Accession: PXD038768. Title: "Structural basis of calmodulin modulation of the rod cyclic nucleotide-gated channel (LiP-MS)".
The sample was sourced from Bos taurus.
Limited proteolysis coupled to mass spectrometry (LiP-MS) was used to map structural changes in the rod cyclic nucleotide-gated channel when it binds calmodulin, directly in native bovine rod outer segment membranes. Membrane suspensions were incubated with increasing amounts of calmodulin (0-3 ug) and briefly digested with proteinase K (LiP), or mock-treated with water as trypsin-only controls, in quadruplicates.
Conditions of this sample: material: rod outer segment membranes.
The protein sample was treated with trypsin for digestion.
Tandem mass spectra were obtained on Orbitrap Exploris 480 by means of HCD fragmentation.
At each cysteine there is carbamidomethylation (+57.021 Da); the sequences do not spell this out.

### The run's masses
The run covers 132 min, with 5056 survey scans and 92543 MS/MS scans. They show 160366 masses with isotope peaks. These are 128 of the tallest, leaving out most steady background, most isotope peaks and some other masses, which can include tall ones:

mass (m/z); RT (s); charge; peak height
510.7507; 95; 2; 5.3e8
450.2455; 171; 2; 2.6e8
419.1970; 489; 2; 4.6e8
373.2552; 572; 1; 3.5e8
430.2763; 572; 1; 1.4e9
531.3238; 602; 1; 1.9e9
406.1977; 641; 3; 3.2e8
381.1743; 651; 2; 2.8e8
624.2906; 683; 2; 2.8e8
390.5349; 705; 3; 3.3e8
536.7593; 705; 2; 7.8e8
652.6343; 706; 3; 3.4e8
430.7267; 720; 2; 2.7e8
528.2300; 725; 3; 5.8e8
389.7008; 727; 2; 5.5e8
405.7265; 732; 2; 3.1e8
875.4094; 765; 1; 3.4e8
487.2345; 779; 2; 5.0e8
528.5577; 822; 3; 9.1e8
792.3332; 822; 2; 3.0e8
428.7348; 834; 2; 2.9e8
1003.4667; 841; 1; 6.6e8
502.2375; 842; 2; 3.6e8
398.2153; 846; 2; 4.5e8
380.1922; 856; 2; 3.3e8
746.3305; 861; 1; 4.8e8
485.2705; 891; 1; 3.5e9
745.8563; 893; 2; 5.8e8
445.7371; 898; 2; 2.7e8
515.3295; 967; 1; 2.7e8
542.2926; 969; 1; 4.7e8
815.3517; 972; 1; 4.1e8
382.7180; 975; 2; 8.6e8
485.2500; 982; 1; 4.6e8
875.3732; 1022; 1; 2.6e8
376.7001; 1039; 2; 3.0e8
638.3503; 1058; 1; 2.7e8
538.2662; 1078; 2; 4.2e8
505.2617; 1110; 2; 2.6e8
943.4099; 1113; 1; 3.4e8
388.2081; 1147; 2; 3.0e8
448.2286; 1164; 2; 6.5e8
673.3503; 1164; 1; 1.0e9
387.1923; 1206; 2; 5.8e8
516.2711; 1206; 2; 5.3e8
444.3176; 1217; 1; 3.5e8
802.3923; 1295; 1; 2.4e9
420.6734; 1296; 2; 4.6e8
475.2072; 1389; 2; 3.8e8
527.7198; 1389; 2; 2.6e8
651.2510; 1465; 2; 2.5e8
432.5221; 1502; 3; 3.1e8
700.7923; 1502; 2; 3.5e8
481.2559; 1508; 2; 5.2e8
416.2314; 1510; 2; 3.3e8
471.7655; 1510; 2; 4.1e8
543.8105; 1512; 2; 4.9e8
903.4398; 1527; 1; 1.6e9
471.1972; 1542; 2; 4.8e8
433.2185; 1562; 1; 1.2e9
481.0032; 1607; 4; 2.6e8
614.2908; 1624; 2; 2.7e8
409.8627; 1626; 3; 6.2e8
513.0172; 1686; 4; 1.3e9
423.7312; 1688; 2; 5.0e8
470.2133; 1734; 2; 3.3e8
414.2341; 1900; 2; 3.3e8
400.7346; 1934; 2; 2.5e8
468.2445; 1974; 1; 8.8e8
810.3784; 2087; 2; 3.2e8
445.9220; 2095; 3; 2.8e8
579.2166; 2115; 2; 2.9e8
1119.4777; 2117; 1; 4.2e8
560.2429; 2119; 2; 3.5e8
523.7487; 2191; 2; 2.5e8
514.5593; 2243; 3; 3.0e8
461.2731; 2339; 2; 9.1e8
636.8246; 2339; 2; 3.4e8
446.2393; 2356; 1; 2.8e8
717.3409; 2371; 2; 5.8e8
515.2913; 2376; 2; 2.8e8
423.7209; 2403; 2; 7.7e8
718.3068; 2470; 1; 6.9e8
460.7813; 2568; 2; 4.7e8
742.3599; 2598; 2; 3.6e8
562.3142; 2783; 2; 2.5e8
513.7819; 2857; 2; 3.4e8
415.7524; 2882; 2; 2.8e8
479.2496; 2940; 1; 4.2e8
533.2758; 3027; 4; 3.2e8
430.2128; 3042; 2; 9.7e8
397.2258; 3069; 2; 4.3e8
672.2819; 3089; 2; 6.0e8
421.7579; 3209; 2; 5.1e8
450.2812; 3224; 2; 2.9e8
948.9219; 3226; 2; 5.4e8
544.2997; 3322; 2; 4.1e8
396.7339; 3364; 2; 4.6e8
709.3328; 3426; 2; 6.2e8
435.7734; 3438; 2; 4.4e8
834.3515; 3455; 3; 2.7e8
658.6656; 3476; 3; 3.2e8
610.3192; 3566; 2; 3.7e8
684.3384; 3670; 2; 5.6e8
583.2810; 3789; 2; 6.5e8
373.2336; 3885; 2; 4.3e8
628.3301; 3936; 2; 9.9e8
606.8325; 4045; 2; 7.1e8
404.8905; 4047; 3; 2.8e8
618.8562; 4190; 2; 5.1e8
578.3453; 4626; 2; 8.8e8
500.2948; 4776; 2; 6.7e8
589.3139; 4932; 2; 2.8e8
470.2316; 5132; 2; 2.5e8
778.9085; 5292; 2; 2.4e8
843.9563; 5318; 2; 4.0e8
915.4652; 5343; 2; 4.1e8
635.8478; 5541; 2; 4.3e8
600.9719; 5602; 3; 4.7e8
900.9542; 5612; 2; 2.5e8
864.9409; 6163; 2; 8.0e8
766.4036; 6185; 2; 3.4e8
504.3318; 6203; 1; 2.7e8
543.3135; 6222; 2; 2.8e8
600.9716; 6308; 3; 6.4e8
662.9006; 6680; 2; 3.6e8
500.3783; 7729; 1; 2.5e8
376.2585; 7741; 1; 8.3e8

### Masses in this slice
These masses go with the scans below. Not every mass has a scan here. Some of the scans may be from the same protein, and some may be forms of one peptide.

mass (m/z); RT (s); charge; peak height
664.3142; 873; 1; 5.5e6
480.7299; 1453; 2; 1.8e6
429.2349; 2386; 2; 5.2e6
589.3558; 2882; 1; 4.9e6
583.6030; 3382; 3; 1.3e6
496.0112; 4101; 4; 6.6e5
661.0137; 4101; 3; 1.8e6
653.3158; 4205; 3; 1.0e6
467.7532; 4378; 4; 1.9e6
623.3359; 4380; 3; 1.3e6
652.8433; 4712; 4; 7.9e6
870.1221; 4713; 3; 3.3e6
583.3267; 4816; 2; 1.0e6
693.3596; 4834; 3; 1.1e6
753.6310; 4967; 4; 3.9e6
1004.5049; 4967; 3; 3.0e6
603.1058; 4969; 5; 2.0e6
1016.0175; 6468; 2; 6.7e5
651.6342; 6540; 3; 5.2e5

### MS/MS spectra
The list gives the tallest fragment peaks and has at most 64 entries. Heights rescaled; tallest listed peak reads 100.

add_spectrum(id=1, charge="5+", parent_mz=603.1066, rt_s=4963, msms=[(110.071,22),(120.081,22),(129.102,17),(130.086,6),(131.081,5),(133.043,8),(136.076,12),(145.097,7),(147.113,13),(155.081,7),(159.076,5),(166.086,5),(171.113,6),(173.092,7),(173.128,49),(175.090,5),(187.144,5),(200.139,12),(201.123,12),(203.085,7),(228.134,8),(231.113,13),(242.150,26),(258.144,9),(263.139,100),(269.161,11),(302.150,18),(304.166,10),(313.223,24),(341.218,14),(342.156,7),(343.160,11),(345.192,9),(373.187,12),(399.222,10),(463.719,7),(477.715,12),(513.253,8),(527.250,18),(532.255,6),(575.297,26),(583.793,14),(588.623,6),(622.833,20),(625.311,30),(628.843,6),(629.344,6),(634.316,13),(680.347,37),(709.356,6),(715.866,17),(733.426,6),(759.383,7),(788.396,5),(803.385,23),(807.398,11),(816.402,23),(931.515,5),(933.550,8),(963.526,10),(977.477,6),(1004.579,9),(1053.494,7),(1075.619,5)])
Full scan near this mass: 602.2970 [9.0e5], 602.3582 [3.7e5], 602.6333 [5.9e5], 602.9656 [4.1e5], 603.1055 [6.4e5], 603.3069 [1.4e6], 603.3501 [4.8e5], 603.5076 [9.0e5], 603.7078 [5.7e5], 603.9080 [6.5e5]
Candidate peptides:
#1 ATACYHHLVLTIGGSADSQNLREELQK: 90%
Protein: Regulator of G-protein signaling 9-binding protein (RGS9BP, Q8MJG0)
Fragment annotation: 110.071 imm(H) | 129.102 y1-H2O | 130.086 y1-NH3 | 133.043 imm(C(cam)) | 136.076 imm(Y) | 145.097 a2 | 147.113 y1 | 155.081 b2-H2O | 173.092 b2 | 228.134 internal-IGG | 258.144 y2-NH3 | 477.715 b8(2+) | 527.250 b9(2+) | 583.793 b10(2+) | 622.833 y10(2+) | 625.311 b11-H2O(2+) | 634.316 b11(2+) | 680.347 y11(2+) | 715.866 y12(2+) | 759.383 y13(2+) | 807.398 y15-H2O(2+) | 816.402 y15(2+) | 1053.494 b9

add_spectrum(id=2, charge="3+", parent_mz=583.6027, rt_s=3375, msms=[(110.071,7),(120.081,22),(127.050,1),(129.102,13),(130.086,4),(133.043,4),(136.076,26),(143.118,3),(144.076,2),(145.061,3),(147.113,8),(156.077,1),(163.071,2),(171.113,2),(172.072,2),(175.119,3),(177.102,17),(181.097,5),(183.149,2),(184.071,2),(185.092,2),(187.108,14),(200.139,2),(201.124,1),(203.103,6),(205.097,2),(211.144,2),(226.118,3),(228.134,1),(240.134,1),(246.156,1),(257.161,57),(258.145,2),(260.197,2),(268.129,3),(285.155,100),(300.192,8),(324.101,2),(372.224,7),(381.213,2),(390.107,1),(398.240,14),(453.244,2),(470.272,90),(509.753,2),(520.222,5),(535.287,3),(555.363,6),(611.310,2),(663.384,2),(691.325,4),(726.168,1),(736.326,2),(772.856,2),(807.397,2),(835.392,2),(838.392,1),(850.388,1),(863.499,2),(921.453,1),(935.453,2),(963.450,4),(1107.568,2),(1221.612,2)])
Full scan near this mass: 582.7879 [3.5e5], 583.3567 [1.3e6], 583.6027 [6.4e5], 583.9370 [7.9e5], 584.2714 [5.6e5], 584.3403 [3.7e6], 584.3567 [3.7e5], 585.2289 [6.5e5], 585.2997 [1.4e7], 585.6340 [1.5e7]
Candidate peptides:
#1 GFYCNDESIKYPQK: 99%
Protein: Phospholipid phosphatase 3 (PLPP3, Q3SZE3)
Fragment annotation: 120.081 imm(F) | 129.102 y1-H2O | 130.086 y1-NH3 | 133.043 imm(C(cam)) | 136.076 imm(Y) | 147.113 y1 | 177.102 a2 | 205.097 b2 | 257.161 y2-H2O | 258.145 y2-NH3 | 372.224 y3 | 390.107 internal-CND | 535.287 y4 | 611.310 y10(2+) | 663.384 y5 | 691.325 y11(2+) | 772.856 y12(2+) | 863.499 y7 | 1107.568 y9 | 1221.612 y10

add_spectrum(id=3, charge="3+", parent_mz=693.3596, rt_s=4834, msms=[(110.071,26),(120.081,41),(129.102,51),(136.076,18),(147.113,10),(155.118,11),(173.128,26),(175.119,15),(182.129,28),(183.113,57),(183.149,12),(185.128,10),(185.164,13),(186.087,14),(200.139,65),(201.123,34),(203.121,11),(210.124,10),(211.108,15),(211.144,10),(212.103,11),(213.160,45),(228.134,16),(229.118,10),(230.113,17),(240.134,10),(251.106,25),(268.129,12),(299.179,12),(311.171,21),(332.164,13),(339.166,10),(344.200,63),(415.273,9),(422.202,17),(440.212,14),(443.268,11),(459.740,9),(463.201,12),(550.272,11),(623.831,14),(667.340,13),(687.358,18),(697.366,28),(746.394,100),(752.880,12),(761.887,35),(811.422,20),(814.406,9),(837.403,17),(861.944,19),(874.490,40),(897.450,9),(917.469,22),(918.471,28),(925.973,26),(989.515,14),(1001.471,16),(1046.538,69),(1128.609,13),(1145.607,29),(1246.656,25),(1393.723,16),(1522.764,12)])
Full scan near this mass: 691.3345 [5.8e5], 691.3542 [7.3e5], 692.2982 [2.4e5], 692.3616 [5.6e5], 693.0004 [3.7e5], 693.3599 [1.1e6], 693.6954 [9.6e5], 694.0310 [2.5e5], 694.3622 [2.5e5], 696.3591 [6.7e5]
Candidate peptides:
#1 QVGATVEFTVGDKPVNNFR: 99%
Protein: Protein unc-119 homolog A (UNC119, Q3SYR2)
Fragment annotation: 120.081 imm(F) | 173.128 internal-TV-CO | 175.119 y1 | 183.113 internal-TV-H2O | 200.139 a2 | 201.123 internal-TV | 210.124 b2-H2O | 211.108 b2-NH3 | 212.103 internal-GAT-H2O | 228.134 b2 | 229.118 internal-VE | 230.113 internal-GAT | 268.129 b3-NH3 | 311.171 internal-PVN | 339.166 b4-NH3 | 440.212 b5-NH3 | 550.272 y4 | 623.831 y11(2+) | 667.340 b7-H2O | 687.358 prec-H2O(3+) | 697.366 y12(2+) | 746.394 y6 | 752.880 y13-H2O(2+) | 761.887 y13(2+) | 811.422 y14(2+) | 814.406 b8-H2O | 861.944 y15(2+) | 874.490 y7 | 925.973 y17(2+) | 989.515 y8 | 1046.538 y9 | 1145.607 y10 | 1246.656 y11 | 1393.723 y12 | 1522.764 y13

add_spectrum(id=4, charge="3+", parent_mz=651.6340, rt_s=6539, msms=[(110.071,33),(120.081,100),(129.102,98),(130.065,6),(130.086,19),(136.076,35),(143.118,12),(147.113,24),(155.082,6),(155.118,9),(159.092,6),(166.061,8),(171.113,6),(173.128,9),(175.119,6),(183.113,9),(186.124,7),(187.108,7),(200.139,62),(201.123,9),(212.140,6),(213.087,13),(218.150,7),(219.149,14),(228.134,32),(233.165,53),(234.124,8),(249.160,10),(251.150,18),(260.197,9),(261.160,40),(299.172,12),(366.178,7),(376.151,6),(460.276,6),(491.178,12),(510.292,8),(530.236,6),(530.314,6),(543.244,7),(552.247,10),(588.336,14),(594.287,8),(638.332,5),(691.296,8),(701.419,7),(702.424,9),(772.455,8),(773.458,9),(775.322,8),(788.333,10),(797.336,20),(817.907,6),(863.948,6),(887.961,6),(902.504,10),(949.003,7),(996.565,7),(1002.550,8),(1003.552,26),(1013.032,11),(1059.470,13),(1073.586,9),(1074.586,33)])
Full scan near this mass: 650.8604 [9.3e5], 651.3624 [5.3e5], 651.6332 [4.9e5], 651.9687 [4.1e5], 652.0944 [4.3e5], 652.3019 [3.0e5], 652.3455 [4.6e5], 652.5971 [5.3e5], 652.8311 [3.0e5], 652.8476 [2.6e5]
Candidate peptides:
#1 IFVPDYDPTIEDSYLK + a calcium ion in place of two protons (+37.947 Da) (site open): 40%
#2 other: 60%
Protein: MRAS protein (MRAS, A5D7L6), if the peptide is right
Fragment annotation: 120.081 imm(F) | 129.102 y1-H2O | 130.086 y1-NH3 | 136.076 imm(Y) | 147.113 y1 | 233.165 a2 | 260.197 y2 | 261.160 b2 | 376.151 internal-PDY | 491.178 internal-PDYD | 510.292 y4 | 543.244 y9-H2O(2+) | 552.247 y9(2+) | 691.296 y11(2+) | 788.333 y13-H2O(2+) | 797.336 y13(2+)

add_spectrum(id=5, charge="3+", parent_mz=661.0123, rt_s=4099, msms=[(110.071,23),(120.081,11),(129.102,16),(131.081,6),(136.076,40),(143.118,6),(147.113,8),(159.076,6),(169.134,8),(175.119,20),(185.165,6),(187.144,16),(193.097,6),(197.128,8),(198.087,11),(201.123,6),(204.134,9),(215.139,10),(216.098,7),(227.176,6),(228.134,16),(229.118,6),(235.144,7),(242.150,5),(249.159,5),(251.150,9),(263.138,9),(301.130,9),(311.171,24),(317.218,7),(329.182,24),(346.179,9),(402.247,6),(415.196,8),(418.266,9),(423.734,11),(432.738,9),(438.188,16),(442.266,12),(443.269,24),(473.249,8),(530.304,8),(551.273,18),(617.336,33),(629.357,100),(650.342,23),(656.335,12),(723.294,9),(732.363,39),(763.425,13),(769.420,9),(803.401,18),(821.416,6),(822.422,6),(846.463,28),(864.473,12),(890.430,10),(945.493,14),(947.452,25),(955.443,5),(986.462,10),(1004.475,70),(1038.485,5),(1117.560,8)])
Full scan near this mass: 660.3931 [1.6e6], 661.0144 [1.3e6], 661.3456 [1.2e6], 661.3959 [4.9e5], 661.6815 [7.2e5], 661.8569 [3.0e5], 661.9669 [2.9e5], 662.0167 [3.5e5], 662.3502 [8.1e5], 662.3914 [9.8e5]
Candidate peptides:
#1 YHHLVLTIGGSADSQNLR: 99%
Protein: Regulator of G-protein signaling 9-binding protein (RGS9BP, Q8MJG0)
Fragment annotation: 110.071 imm(H) | 131.081 internal-SA-CO | 136.076 imm(Y) | 159.076 internal-SA | 175.119 y1 | 187.144 internal-LT-CO | 197.128 internal-LT-H2O | 198.087 internal-SQ-H2O | 215.139 internal-LT | 216.098 internal-SQ | 228.134 internal-NL | 251.150 internal-HL | 301.130 b2 | 329.182 internal-TIGG | 402.247 y3 | 423.734 b7-H2O(2+) | 432.738 b7(2+) | 438.188 b3 | 530.304 y4 | 551.273 b4 | 617.336 y5 | 650.342 b5 | 732.363 y6 | 763.425 b6 | 803.401 y7 | 846.463 b7-H2O | 864.473 b7 | 890.430 y8 | 947.452 y9 | 986.462 y10-H2O | 1004.475 y10 | 1117.560 y11

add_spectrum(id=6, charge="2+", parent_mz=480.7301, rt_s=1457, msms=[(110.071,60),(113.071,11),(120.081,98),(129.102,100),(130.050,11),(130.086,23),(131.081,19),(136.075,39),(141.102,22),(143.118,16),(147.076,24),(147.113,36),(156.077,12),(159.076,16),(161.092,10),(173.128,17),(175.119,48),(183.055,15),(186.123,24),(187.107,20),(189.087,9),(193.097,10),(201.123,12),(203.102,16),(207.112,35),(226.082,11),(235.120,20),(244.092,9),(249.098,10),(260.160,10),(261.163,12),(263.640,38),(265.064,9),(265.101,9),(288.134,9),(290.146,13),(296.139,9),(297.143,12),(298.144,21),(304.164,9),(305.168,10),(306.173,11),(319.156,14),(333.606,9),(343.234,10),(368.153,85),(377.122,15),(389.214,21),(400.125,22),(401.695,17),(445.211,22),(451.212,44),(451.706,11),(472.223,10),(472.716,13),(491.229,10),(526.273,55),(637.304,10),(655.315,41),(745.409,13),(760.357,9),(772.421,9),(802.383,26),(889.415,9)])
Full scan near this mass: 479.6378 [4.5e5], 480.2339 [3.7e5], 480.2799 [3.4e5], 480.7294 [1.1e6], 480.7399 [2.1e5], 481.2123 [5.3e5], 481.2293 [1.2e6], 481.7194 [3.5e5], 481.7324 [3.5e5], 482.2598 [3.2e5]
Candidate peptides:
#1 ASFEHVDR: 99%
Protein: MRAS protein (MRAS, A5D7L6)
Fragment annotation: 110.071 imm(H) | 120.081 imm(F) | 131.081 a2 | 159.076 b2 | 175.119 y1 | 263.640 y4(2+) | 288.134 b3-H2O | 290.146 y2 | 319.156 y5-H2O(2+) | 389.214 y3 | 401.695 y6(2+) | 445.211 y7(2+) | 526.273 y4 | 637.304 y5-H2O | 655.315 y5 | 802.383 y6 | 889.415 y7

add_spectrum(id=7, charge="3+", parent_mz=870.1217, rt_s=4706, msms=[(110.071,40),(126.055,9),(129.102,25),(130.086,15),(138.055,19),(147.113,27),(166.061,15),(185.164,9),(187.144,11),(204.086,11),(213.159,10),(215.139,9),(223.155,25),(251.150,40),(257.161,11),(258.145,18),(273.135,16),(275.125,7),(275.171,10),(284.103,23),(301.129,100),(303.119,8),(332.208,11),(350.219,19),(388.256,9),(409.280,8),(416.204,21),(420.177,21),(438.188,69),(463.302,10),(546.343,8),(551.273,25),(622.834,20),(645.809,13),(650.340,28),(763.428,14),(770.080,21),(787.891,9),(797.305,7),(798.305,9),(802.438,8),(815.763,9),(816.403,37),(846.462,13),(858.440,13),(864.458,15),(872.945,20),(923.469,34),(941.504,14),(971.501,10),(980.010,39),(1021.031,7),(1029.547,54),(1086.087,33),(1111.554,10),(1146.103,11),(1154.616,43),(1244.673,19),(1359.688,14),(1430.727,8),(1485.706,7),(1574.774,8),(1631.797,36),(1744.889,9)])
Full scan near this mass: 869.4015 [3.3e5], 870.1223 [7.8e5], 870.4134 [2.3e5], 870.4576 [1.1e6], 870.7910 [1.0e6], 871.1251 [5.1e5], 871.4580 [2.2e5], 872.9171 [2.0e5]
Against scan 1, this peptide measures about 403.15 Da lighter. Shared peaks include that scan's y1, y10(2+) and y15(2+). Shifted by that mass: scan 1's b9 to 650.340 (b5 here).
Candidate peptides:
#1 YHHLVLTIGGSADSQNLREELQK: 99%
Protein: Regulator of G-protein signaling 9-binding protein (RGS9BP, Q8MJG0)
Fragment annotation: 110.071 imm(H) | 129.102 y1-H2O | 130.086 y1-NH3 | 147.113 y1 | 185.164 internal-LV-CO | 187.144 internal-LT-CO | 213.159 internal-LV | 215.139 internal-LT | 223.155 internal-HL-CO | 251.150 internal-HL | 257.161 y2-H2O | 258.145 y2-NH3 | 273.135 a2 | 275.125 internal-HH | 275.171 y2 | 301.129 b2 | 350.219 internal-HLV | 388.256 y3 | 420.177 b3-H2O | 438.188 b3 | 463.302 internal-HLVL | 551.273 b4 | 622.834 y10(2+) | 650.340 b5 | 763.428 b6 | 770.080 y21(3+) | 787.891 y14(2+) | 802.438 y6 | 815.763 y22(3+) | 816.403 y15(2+) | 846.462 b7-H2O | 872.945 y16(2+) | 923.469 y17(2+) | 971.501 y18-NH3(2+) | 980.010 y18(2+) | 1021.031 y19-NH3(2+) | 1029.547 y19(2+) | 1086.087 y20(2+) | 1146.103 y21-NH3(2+) | 1154.616 y21(2+) | 1359.688 y11 | 1430.727 y12 | 1574.774 y14 | 1631.797 y15 | 1744.889 y16

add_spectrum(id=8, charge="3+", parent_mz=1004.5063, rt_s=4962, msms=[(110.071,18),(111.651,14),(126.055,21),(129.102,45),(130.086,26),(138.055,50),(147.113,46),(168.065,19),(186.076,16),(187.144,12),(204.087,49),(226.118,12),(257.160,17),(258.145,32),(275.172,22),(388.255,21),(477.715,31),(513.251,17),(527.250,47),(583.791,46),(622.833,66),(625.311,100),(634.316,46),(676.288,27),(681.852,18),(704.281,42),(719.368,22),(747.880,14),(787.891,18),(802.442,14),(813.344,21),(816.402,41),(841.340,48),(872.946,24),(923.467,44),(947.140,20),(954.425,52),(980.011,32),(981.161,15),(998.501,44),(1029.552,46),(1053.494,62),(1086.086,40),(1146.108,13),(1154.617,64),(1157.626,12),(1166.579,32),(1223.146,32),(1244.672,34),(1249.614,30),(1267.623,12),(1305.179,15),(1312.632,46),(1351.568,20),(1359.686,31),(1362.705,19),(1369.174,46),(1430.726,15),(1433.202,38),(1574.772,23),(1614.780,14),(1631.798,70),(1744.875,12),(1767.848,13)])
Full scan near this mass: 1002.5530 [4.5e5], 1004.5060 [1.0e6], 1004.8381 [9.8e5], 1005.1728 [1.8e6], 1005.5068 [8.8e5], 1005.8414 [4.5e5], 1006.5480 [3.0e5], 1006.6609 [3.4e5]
The same neutral mass as scan 1, at another charge and at about the same time. Recurring here: that scan's b8(2+), b9, b9(2+), b10(2+), b11(2+), y1, y10(2+) and y15(2+).
Candidate peptides:
#1 ATACYHHLVLTIGGSADSQNLREELQK: 99%
Protein: Regulator of G-protein signaling 9-binding protein (RGS9BP, Q8MJG0)
Fragment annotation: 110.071 imm(H) | 129.102 y1-H2O | 130.086 y1-NH3 | 147.113 y1 | 226.118 b3-H2O | 257.160 y2-H2O | 258.145 y2-NH3 | 275.172 y2 | 388.255 y3 | 477.715 b8(2+) | 527.250 b9(2+) | 583.791 b10(2+) | 622.833 y10(2+) | 625.311 b11-H2O(2+) | 634.316 b11(2+) | 676.288 a6 | 681.852 b12-H2O(2+) | 704.281 b6 | 719.368 b13(2+) | 747.880 b14(2+) | 787.891 y14(2+) | 802.442 y6 | 813.344 a7 | 816.402 y15(2+) | 841.340 b7 | 872.946 y16(2+) | 923.467 y17(2+) | 947.140 y25(3+) | 954.425 b8 | 980.011 y18(2+) | 998.501 prec-H2O(3+) | 1053.494 b9 | 1086.086 y20(2+) | 1146.108 y21-NH3(2+) | 1154.617 y21(2+) | 1157.626 y9 | 1166.579 b10 | 1223.146 y22(2+) | 1249.614 b11-H2O | 1267.623 b11 | 1312.632 b24(2+) | 1359.686 y11 | 1362.705 b12-H2O | 1369.174 b25(2+) | 1430.726 y12 | 1433.202 b26(2+) | 1574.772 y14 | 1614.780 y15-NH3 | 1631.798 y15 | 1744.875 y16 | 1767.848 b17

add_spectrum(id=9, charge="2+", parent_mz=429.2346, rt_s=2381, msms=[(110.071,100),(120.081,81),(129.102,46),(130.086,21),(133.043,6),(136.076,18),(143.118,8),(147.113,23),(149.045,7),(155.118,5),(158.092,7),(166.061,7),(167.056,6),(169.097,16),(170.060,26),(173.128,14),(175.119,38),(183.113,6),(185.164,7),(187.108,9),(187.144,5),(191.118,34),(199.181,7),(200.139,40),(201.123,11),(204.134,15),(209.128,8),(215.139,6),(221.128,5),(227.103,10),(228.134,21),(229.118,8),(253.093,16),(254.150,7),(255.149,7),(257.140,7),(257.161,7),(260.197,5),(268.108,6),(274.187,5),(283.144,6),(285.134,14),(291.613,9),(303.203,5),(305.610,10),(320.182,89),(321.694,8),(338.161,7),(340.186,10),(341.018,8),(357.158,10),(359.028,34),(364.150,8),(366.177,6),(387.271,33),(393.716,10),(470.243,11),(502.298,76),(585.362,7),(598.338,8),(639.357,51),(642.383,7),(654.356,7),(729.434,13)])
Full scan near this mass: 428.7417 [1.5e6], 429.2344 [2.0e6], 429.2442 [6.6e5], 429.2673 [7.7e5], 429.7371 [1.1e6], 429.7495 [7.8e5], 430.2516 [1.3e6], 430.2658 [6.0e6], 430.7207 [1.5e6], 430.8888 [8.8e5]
Candidate peptides:
#1 AFHDLVR: 99%
Protein: MRAS protein (MRAS, A5D7L6)
Fragment annotation: 110.071 imm(H) | 120.081 imm(F) | 158.092 y1-NH3 | 175.119 y1 | 191.118 a2 | 201.123 internal-DL-CO | 229.118 internal-DL | 253.093 internal-HD | 257.140 internal-FH-CO | 257.161 y2-NH3 | 274.187 y2 | 285.134 internal-FH | 320.182 y5(2+) | 338.161 b3-H2O | 366.177 internal-HDL | 387.271 y3 | 393.716 y6(2+) | 502.298 y4 | 639.357 y5

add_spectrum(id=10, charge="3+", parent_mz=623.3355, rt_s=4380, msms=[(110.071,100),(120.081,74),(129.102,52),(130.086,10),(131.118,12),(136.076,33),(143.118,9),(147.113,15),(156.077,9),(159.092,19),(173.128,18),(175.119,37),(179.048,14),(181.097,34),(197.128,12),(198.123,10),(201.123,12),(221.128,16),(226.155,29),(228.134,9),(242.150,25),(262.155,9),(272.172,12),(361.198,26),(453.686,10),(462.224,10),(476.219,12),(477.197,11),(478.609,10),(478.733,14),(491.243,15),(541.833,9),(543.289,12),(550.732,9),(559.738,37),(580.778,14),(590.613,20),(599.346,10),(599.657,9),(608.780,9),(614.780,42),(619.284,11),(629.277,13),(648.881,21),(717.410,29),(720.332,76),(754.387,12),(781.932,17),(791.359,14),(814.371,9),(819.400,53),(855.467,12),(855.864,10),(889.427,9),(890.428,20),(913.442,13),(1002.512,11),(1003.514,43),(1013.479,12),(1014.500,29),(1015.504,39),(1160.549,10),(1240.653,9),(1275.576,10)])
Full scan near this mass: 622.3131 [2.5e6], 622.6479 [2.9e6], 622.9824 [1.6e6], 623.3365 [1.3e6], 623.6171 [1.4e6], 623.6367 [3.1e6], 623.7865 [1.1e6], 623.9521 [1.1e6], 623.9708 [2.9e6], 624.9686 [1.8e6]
Compared with scan 6, the neutral mass is about 907.54 Da heavier. Shared peaks include scan 6's y1. Shifted by that mass, divided by the ion's charge: that scan's y4(2+) to 717.410 (y11(2+) here), y6(2+) to 855.467 (y13(2+) here).
Candidate peptides:
#1 ASFEHVDRFHQLILR: 99%
Protein: MRAS protein (MRAS, A5D7L6)
Fragment annotation: 110.071 imm(H) | 120.081 imm(F) | 175.119 y1 | 541.833 y8(2+) | 599.346 y9(2+) | 599.657 y14(3+) | 648.881 y10(2+) | 717.410 y11(2+) | 781.932 y12(2+) | 855.467 y13(2+)

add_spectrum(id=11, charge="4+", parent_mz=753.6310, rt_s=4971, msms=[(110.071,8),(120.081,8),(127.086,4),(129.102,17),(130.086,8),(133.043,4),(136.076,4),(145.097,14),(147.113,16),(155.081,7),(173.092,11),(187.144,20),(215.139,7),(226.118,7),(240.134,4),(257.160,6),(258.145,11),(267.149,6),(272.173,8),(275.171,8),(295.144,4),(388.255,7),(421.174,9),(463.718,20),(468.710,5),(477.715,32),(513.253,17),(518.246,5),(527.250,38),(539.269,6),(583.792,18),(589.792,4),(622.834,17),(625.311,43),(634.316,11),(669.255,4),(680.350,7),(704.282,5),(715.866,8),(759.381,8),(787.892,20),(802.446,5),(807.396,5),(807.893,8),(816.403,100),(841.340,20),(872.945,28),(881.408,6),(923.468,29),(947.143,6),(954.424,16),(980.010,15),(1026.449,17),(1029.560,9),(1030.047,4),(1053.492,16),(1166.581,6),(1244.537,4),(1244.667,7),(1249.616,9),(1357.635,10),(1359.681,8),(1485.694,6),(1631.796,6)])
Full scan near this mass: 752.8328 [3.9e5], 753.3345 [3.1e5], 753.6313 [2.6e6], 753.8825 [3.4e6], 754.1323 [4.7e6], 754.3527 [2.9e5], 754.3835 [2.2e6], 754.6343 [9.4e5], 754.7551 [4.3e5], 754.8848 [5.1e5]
The same neutral mass as scan 1, at another charge and at about the same time. Recurring here: that scan's b10(2+), b11(2+), y1, y10(2+), y11(2+), y12(2+), y13(2+) and y15(2+).
Candidate peptides:
#1 ATACYHHLVLTIGGSADSQNLREELQK: 99%
Protein: Regulator of G-protein signaling 9-binding protein (RGS9BP, Q8MJG0)
Fragment annotation: 110.071 imm(H) | 129.102 y1-H2O | 130.086 y1-NH3 | 133.043 imm(C(cam)) | 136.076 imm(Y) | 145.097 a2 | 147.113 y1 | 155.081 b2-H2O | 173.092 b2 | 187.144 internal-LT-CO | 215.139 internal-LT | 226.118 b3-H2O | 257.160 y2-H2O | 258.145 y2-NH3 | 275.171 y2 | 388.255 y3 | 421.174 b7(2+) | 468.710 b8-H2O(2+) | 477.715 b8(2+) | 518.246 b9-H2O(2+) | 527.250 b9(2+) | 583.792 b10(2+) | 622.834 y10(2+) | 625.311 b11-H2O(2+) | 634.316 b11(2+) | 680.350 y11(2+) | 704.282 b6 | 715.866 y12(2+) | 759.381 y13(2+) | 787.892 y14(2+) | 802.446 y6 | 807.396 y15-H2O(2+) | 807.893 y15-NH3(2+) | 816.403 y15(2+) | 841.340 b7 | 872.945 y16(2+) | 923.468 y17(2+) | 947.143 y25(3+) | 954.424 b8 | 980.010 y18(2+) | 1029.560 y8 | 1053.492 b9 | 1166.581 b10 | 1244.667 y10 | 1249.616 b11-H2O | 1359.681 y11 | 1631.796 y15

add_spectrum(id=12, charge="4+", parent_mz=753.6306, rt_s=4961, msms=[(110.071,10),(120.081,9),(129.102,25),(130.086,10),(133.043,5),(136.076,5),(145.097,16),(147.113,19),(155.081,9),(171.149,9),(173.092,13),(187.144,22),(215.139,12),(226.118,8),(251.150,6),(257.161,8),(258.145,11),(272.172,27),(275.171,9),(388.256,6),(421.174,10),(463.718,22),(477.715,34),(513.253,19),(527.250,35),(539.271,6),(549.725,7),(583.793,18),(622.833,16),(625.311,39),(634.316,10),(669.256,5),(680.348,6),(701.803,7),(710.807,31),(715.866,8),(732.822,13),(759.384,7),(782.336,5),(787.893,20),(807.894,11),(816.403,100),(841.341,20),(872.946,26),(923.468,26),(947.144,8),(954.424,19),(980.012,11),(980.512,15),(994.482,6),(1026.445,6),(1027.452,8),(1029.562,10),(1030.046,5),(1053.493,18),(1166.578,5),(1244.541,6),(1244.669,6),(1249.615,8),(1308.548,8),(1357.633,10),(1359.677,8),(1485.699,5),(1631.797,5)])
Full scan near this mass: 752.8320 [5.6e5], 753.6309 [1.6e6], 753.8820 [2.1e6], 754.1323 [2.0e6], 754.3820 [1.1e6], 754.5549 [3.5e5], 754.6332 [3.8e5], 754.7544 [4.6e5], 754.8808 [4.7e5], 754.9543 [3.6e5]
The same precursor as scan 11 and at about the same time. Shared peaks include that scan's y13(2+), y14(2+), y15, y15(2+), y16(2+), y17(2+), y18(2+) and y25(3+).
Candidate peptides:
#1 ATACYHHLVLTIGGSADSQNLREELQK: 99%
Protein: Regulator of G-protein signaling 9-binding protein (RGS9BP, Q8MJG0)
Fragment annotation: 110.071 imm(H) | 129.102 y1-H2O | 130.086 y1-NH3 | 133.043 imm(C(cam)) | 136.076 imm(Y) | 145.097 a2 | 147.113 y1 | 155.081 b2-H2O | 173.092 b2 | 187.144 internal-LT-CO | 215.139 internal-LT | 226.118 b3-H2O | 251.150 internal-HL | 257.161 y2-H2O | 258.145 y2-NH3 | 275.171 y2 | 388.256 y3 | 421.174 b7(2+) | 477.715 b8(2+) | 527.250 b9(2+) | 583.793 b10(2+) | 622.833 y10(2+) | 625.311 b11-H2O(2+) | 634.316 b11(2+) | 680.348 y11(2+) | 715.866 y12(2+) | 759.384 y13(2+) | 787.893 y14(2+) | 807.894 y15-NH3(2+) | 816.403 y15(2+) | 841.341 b7 | 872.946 y16(2+) | 923.468 y17(2+) | 947.144 y25(3+) | 954.424 b8 | 980.012 y18(2+) | 980.512 y18(2+)+i | 1029.562 y8 | 1053.493 b9 | 1166.578 b10 | 1244.669 y10 | 1249.615 b11-H2O | 1359.677 y11 | 1631.797 y15

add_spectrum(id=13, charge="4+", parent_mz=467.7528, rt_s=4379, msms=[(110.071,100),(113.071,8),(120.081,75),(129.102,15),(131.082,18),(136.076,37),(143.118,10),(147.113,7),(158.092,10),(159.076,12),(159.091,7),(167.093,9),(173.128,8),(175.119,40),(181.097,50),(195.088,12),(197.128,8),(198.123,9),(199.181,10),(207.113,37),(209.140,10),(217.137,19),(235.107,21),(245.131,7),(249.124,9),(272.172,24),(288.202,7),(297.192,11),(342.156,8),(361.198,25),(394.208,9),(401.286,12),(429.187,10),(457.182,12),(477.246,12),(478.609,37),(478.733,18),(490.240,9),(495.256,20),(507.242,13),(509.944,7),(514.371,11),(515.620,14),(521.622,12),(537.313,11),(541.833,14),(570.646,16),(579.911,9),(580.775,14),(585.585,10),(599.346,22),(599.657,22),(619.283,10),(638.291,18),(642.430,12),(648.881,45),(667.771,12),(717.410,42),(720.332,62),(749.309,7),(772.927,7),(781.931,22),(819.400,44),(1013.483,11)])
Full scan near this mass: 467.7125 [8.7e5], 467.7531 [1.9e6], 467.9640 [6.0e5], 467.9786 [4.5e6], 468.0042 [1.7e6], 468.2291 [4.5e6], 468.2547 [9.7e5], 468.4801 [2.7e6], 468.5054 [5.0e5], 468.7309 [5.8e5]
Same neutral mass as scan 10, at another charge and at about the same time. Shared peaks include scan 10's y1, y8(2+), y9(2+), y10(2+), y11(2+), y12(2+) and y14(3+).
Candidate peptides:
#1 ASFEHVDRFHQLILR: 99%
Protein: MRAS protein (MRAS, A5D7L6)
Fragment annotation: 110.071 imm(H) | 120.081 imm(F) | 131.082 a2 | 158.092 y1-NH3 | 159.076 b2 | 175.119 y1 | 207.113 internal-SF-CO | 235.107 internal-SF | 288.202 y2 | 401.286 y3 | 478.609 y11(3+) | 514.371 y4 | 521.622 y12(3+) | 541.833 y8(2+) | 570.646 y13(3+) | 599.346 y9(2+) | 599.657 y14(3+) | 642.430 y5 | 648.881 y10(2+) | 717.410 y11(2+) | 772.927 y12-H2O(2+) | 781.931 y12(2+)

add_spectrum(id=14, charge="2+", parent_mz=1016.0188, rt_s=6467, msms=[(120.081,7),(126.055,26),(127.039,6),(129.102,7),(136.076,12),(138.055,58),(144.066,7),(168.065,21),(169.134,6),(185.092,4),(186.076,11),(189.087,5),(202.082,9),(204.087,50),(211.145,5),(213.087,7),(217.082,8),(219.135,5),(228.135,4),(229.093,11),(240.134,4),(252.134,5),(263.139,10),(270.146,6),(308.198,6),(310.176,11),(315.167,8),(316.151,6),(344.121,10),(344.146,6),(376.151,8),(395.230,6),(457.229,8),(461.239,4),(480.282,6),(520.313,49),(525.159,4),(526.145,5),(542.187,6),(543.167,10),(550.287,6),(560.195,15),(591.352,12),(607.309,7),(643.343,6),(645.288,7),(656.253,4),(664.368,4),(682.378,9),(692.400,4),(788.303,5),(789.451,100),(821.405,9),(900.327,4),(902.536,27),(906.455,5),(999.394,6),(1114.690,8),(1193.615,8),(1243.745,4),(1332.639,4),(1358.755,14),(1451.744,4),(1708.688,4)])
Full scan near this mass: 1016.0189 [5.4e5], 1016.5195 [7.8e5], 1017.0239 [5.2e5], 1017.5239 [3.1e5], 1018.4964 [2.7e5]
Candidate peptides:
#1 SENNDIDEVIIPTAPLYK: 99%
Protein: Tumor susceptibility 101 (TSG101, A0AAA9SNC1)
Fragment annotation: 129.102 y1-H2O | 136.076 imm(Y) | 189.087 a2 | 211.145 internal-IP | 217.082 b2 | 229.093 internal-NN | 252.134 internal-PTA-H2O | 270.146 internal-PTA | 310.176 y2 | 344.121 internal-NND | 344.146 internal-DID | 457.229 internal-IDEV | 480.282 internal-PTAPL | 520.313 y4 | 542.187 b5-H2O | 543.167 b5-NH3 | 560.195 b5 | 591.352 y5 | 643.343 internal-PTAPLY | 656.253 b6-NH3 | 692.400 y6 | 788.303 b7 | 789.451 y7 | 900.327 b8-NH3 | 902.536 y8 | 999.394 b9-NH3 | 1114.690 y10 | 1358.755 y12

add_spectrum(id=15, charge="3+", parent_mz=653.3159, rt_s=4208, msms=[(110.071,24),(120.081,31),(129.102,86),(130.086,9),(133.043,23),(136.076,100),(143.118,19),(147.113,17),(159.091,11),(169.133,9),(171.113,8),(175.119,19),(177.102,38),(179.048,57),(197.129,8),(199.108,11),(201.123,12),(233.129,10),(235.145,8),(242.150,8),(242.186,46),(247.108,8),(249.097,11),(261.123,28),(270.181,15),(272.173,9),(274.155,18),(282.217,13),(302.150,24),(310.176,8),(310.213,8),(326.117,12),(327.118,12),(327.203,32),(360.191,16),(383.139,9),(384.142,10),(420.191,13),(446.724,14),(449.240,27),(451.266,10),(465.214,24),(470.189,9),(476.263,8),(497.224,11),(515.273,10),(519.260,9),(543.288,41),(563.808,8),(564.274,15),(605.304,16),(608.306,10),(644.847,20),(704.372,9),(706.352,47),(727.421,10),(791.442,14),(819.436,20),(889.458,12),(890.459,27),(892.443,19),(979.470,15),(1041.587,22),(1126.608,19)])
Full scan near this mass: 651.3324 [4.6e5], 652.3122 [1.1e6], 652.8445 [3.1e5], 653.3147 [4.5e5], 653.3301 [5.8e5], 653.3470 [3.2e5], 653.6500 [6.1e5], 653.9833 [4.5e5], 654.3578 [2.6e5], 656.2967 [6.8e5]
Candidate peptides:
#1 RITGDYLCSPEENIYK: 90%
Protein: Protein unc-119 homolog A (UNC119, Q3SYR2)
Fragment annotation: 129.102 y1-H2O | 130.086 y1-NH3 | 133.043 imm(C(cam)) | 136.076 imm(Y) | 147.113 y1 | 310.176 y2 | 446.724 y7(2+) | 470.189 internal-PEEN | 543.288 b5 | 706.352 b6 | 791.442 a7 | 819.436 b7 | 892.443 y7 | 979.470 b8

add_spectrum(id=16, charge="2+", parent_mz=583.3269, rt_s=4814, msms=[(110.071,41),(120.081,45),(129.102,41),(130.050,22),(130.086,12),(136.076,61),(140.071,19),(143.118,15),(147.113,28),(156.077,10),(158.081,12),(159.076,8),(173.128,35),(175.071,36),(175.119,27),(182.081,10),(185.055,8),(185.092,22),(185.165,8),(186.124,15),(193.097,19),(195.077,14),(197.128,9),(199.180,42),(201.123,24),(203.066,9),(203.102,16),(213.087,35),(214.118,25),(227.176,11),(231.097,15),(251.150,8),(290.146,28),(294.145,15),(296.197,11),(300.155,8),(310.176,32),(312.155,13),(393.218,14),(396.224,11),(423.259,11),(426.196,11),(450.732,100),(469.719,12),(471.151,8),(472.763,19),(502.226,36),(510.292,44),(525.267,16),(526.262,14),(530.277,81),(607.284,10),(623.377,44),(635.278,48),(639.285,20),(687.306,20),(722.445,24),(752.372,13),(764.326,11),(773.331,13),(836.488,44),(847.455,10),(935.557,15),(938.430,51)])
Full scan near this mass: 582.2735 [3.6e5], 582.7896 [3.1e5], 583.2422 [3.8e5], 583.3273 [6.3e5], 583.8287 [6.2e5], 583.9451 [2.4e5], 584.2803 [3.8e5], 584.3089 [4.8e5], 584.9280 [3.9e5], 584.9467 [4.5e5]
Candidate peptides:
#1 ETVNVISLYK: 99%
Protein: Tumor susceptibility 101 (TSG101, A0AAA9SNC1)
Fragment annotation: 129.102 y1-H2O | 130.086 y1-NH3 | 136.076 imm(Y) | 147.113 y1 | 203.102 a2 | 213.087 b2-H2O | 231.097 b2 | 310.176 y2 | 312.155 b3-H2O | 423.259 y3 | 426.196 b4-H2O | 510.292 y4 | 525.267 b5-H2O | 623.377 y5 | 722.445 y6 | 836.488 y7 | 935.557 y8

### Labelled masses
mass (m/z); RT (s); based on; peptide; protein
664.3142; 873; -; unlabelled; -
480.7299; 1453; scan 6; ASFEHVDR; MRAS
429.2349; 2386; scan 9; AFHDLVR; MRAS
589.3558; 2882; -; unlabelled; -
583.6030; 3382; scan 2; GFYCNDESIKYPQK; PLPP3
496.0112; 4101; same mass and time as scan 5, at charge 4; YHHLVLTIGGSADSQNLR; RGS9BP
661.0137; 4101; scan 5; YHHLVLTIGGSADSQNLR; RGS9BP
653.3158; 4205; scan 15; RITGDYLCSPEENIYK; UNC119
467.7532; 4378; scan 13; ASFEHVDRFHQLILR; MRAS
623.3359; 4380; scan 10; ASFEHVDRFHQLILR; MRAS
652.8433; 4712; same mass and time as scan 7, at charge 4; YHHLVLTIGGSADSQNLREELQK; RGS9BP
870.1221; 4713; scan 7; YHHLVLTIGGSADSQNLREELQK; RGS9BP
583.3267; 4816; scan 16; ETVNVISLYK; TSG101
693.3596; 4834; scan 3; QVGATVEFTVGDKPVNNFR; UNC119
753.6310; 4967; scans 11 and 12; ATACYHHLVLTIGGSADSQNLREELQK; RGS9BP
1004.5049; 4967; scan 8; ATACYHHLVLTIGGSADSQNLREELQK; RGS9BP
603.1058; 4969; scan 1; ATACYHHLVLTIGGSADSQNLREELQK; RGS9BP
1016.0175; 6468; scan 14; SENNDIDEVIIPTAPLYK; TSG101
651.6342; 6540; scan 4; IFVPDYDPTIEDSYLK, carrying a calcium ion in place of two protons (+37.947 Da) at an undetermined site (only a guess); MRAS, if the peptide is right

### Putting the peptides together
- Scans 1, 5, 7, 8, 11 and 12: 3 peptides of Regulator of G-protein signaling 9-binding protein (RGS9BP, Q8MJG0). These scans cover residues 16-42 of its 237 residues.
- Scans 3 and 15: 2 peptides of Protein unc-119 homolog A (UNC119, Q3SYR2). These scans cover residues 70-85 and 142-160 of its 240 residues.
- Scans 6, 9, 10 and 13: 3 peptides of MRAS protein (MRAS, A5D7L6). These scans cover residues 98-112 and 167-173 of its 208 residues. Scan 4 may belong here too.
- Scans 14 and 16: 2 peptides of Tumor susceptibility 101 (TSG101, A0AAA9SNC1). These scans cover residues 24-33 and 310-327 of its 422 residues.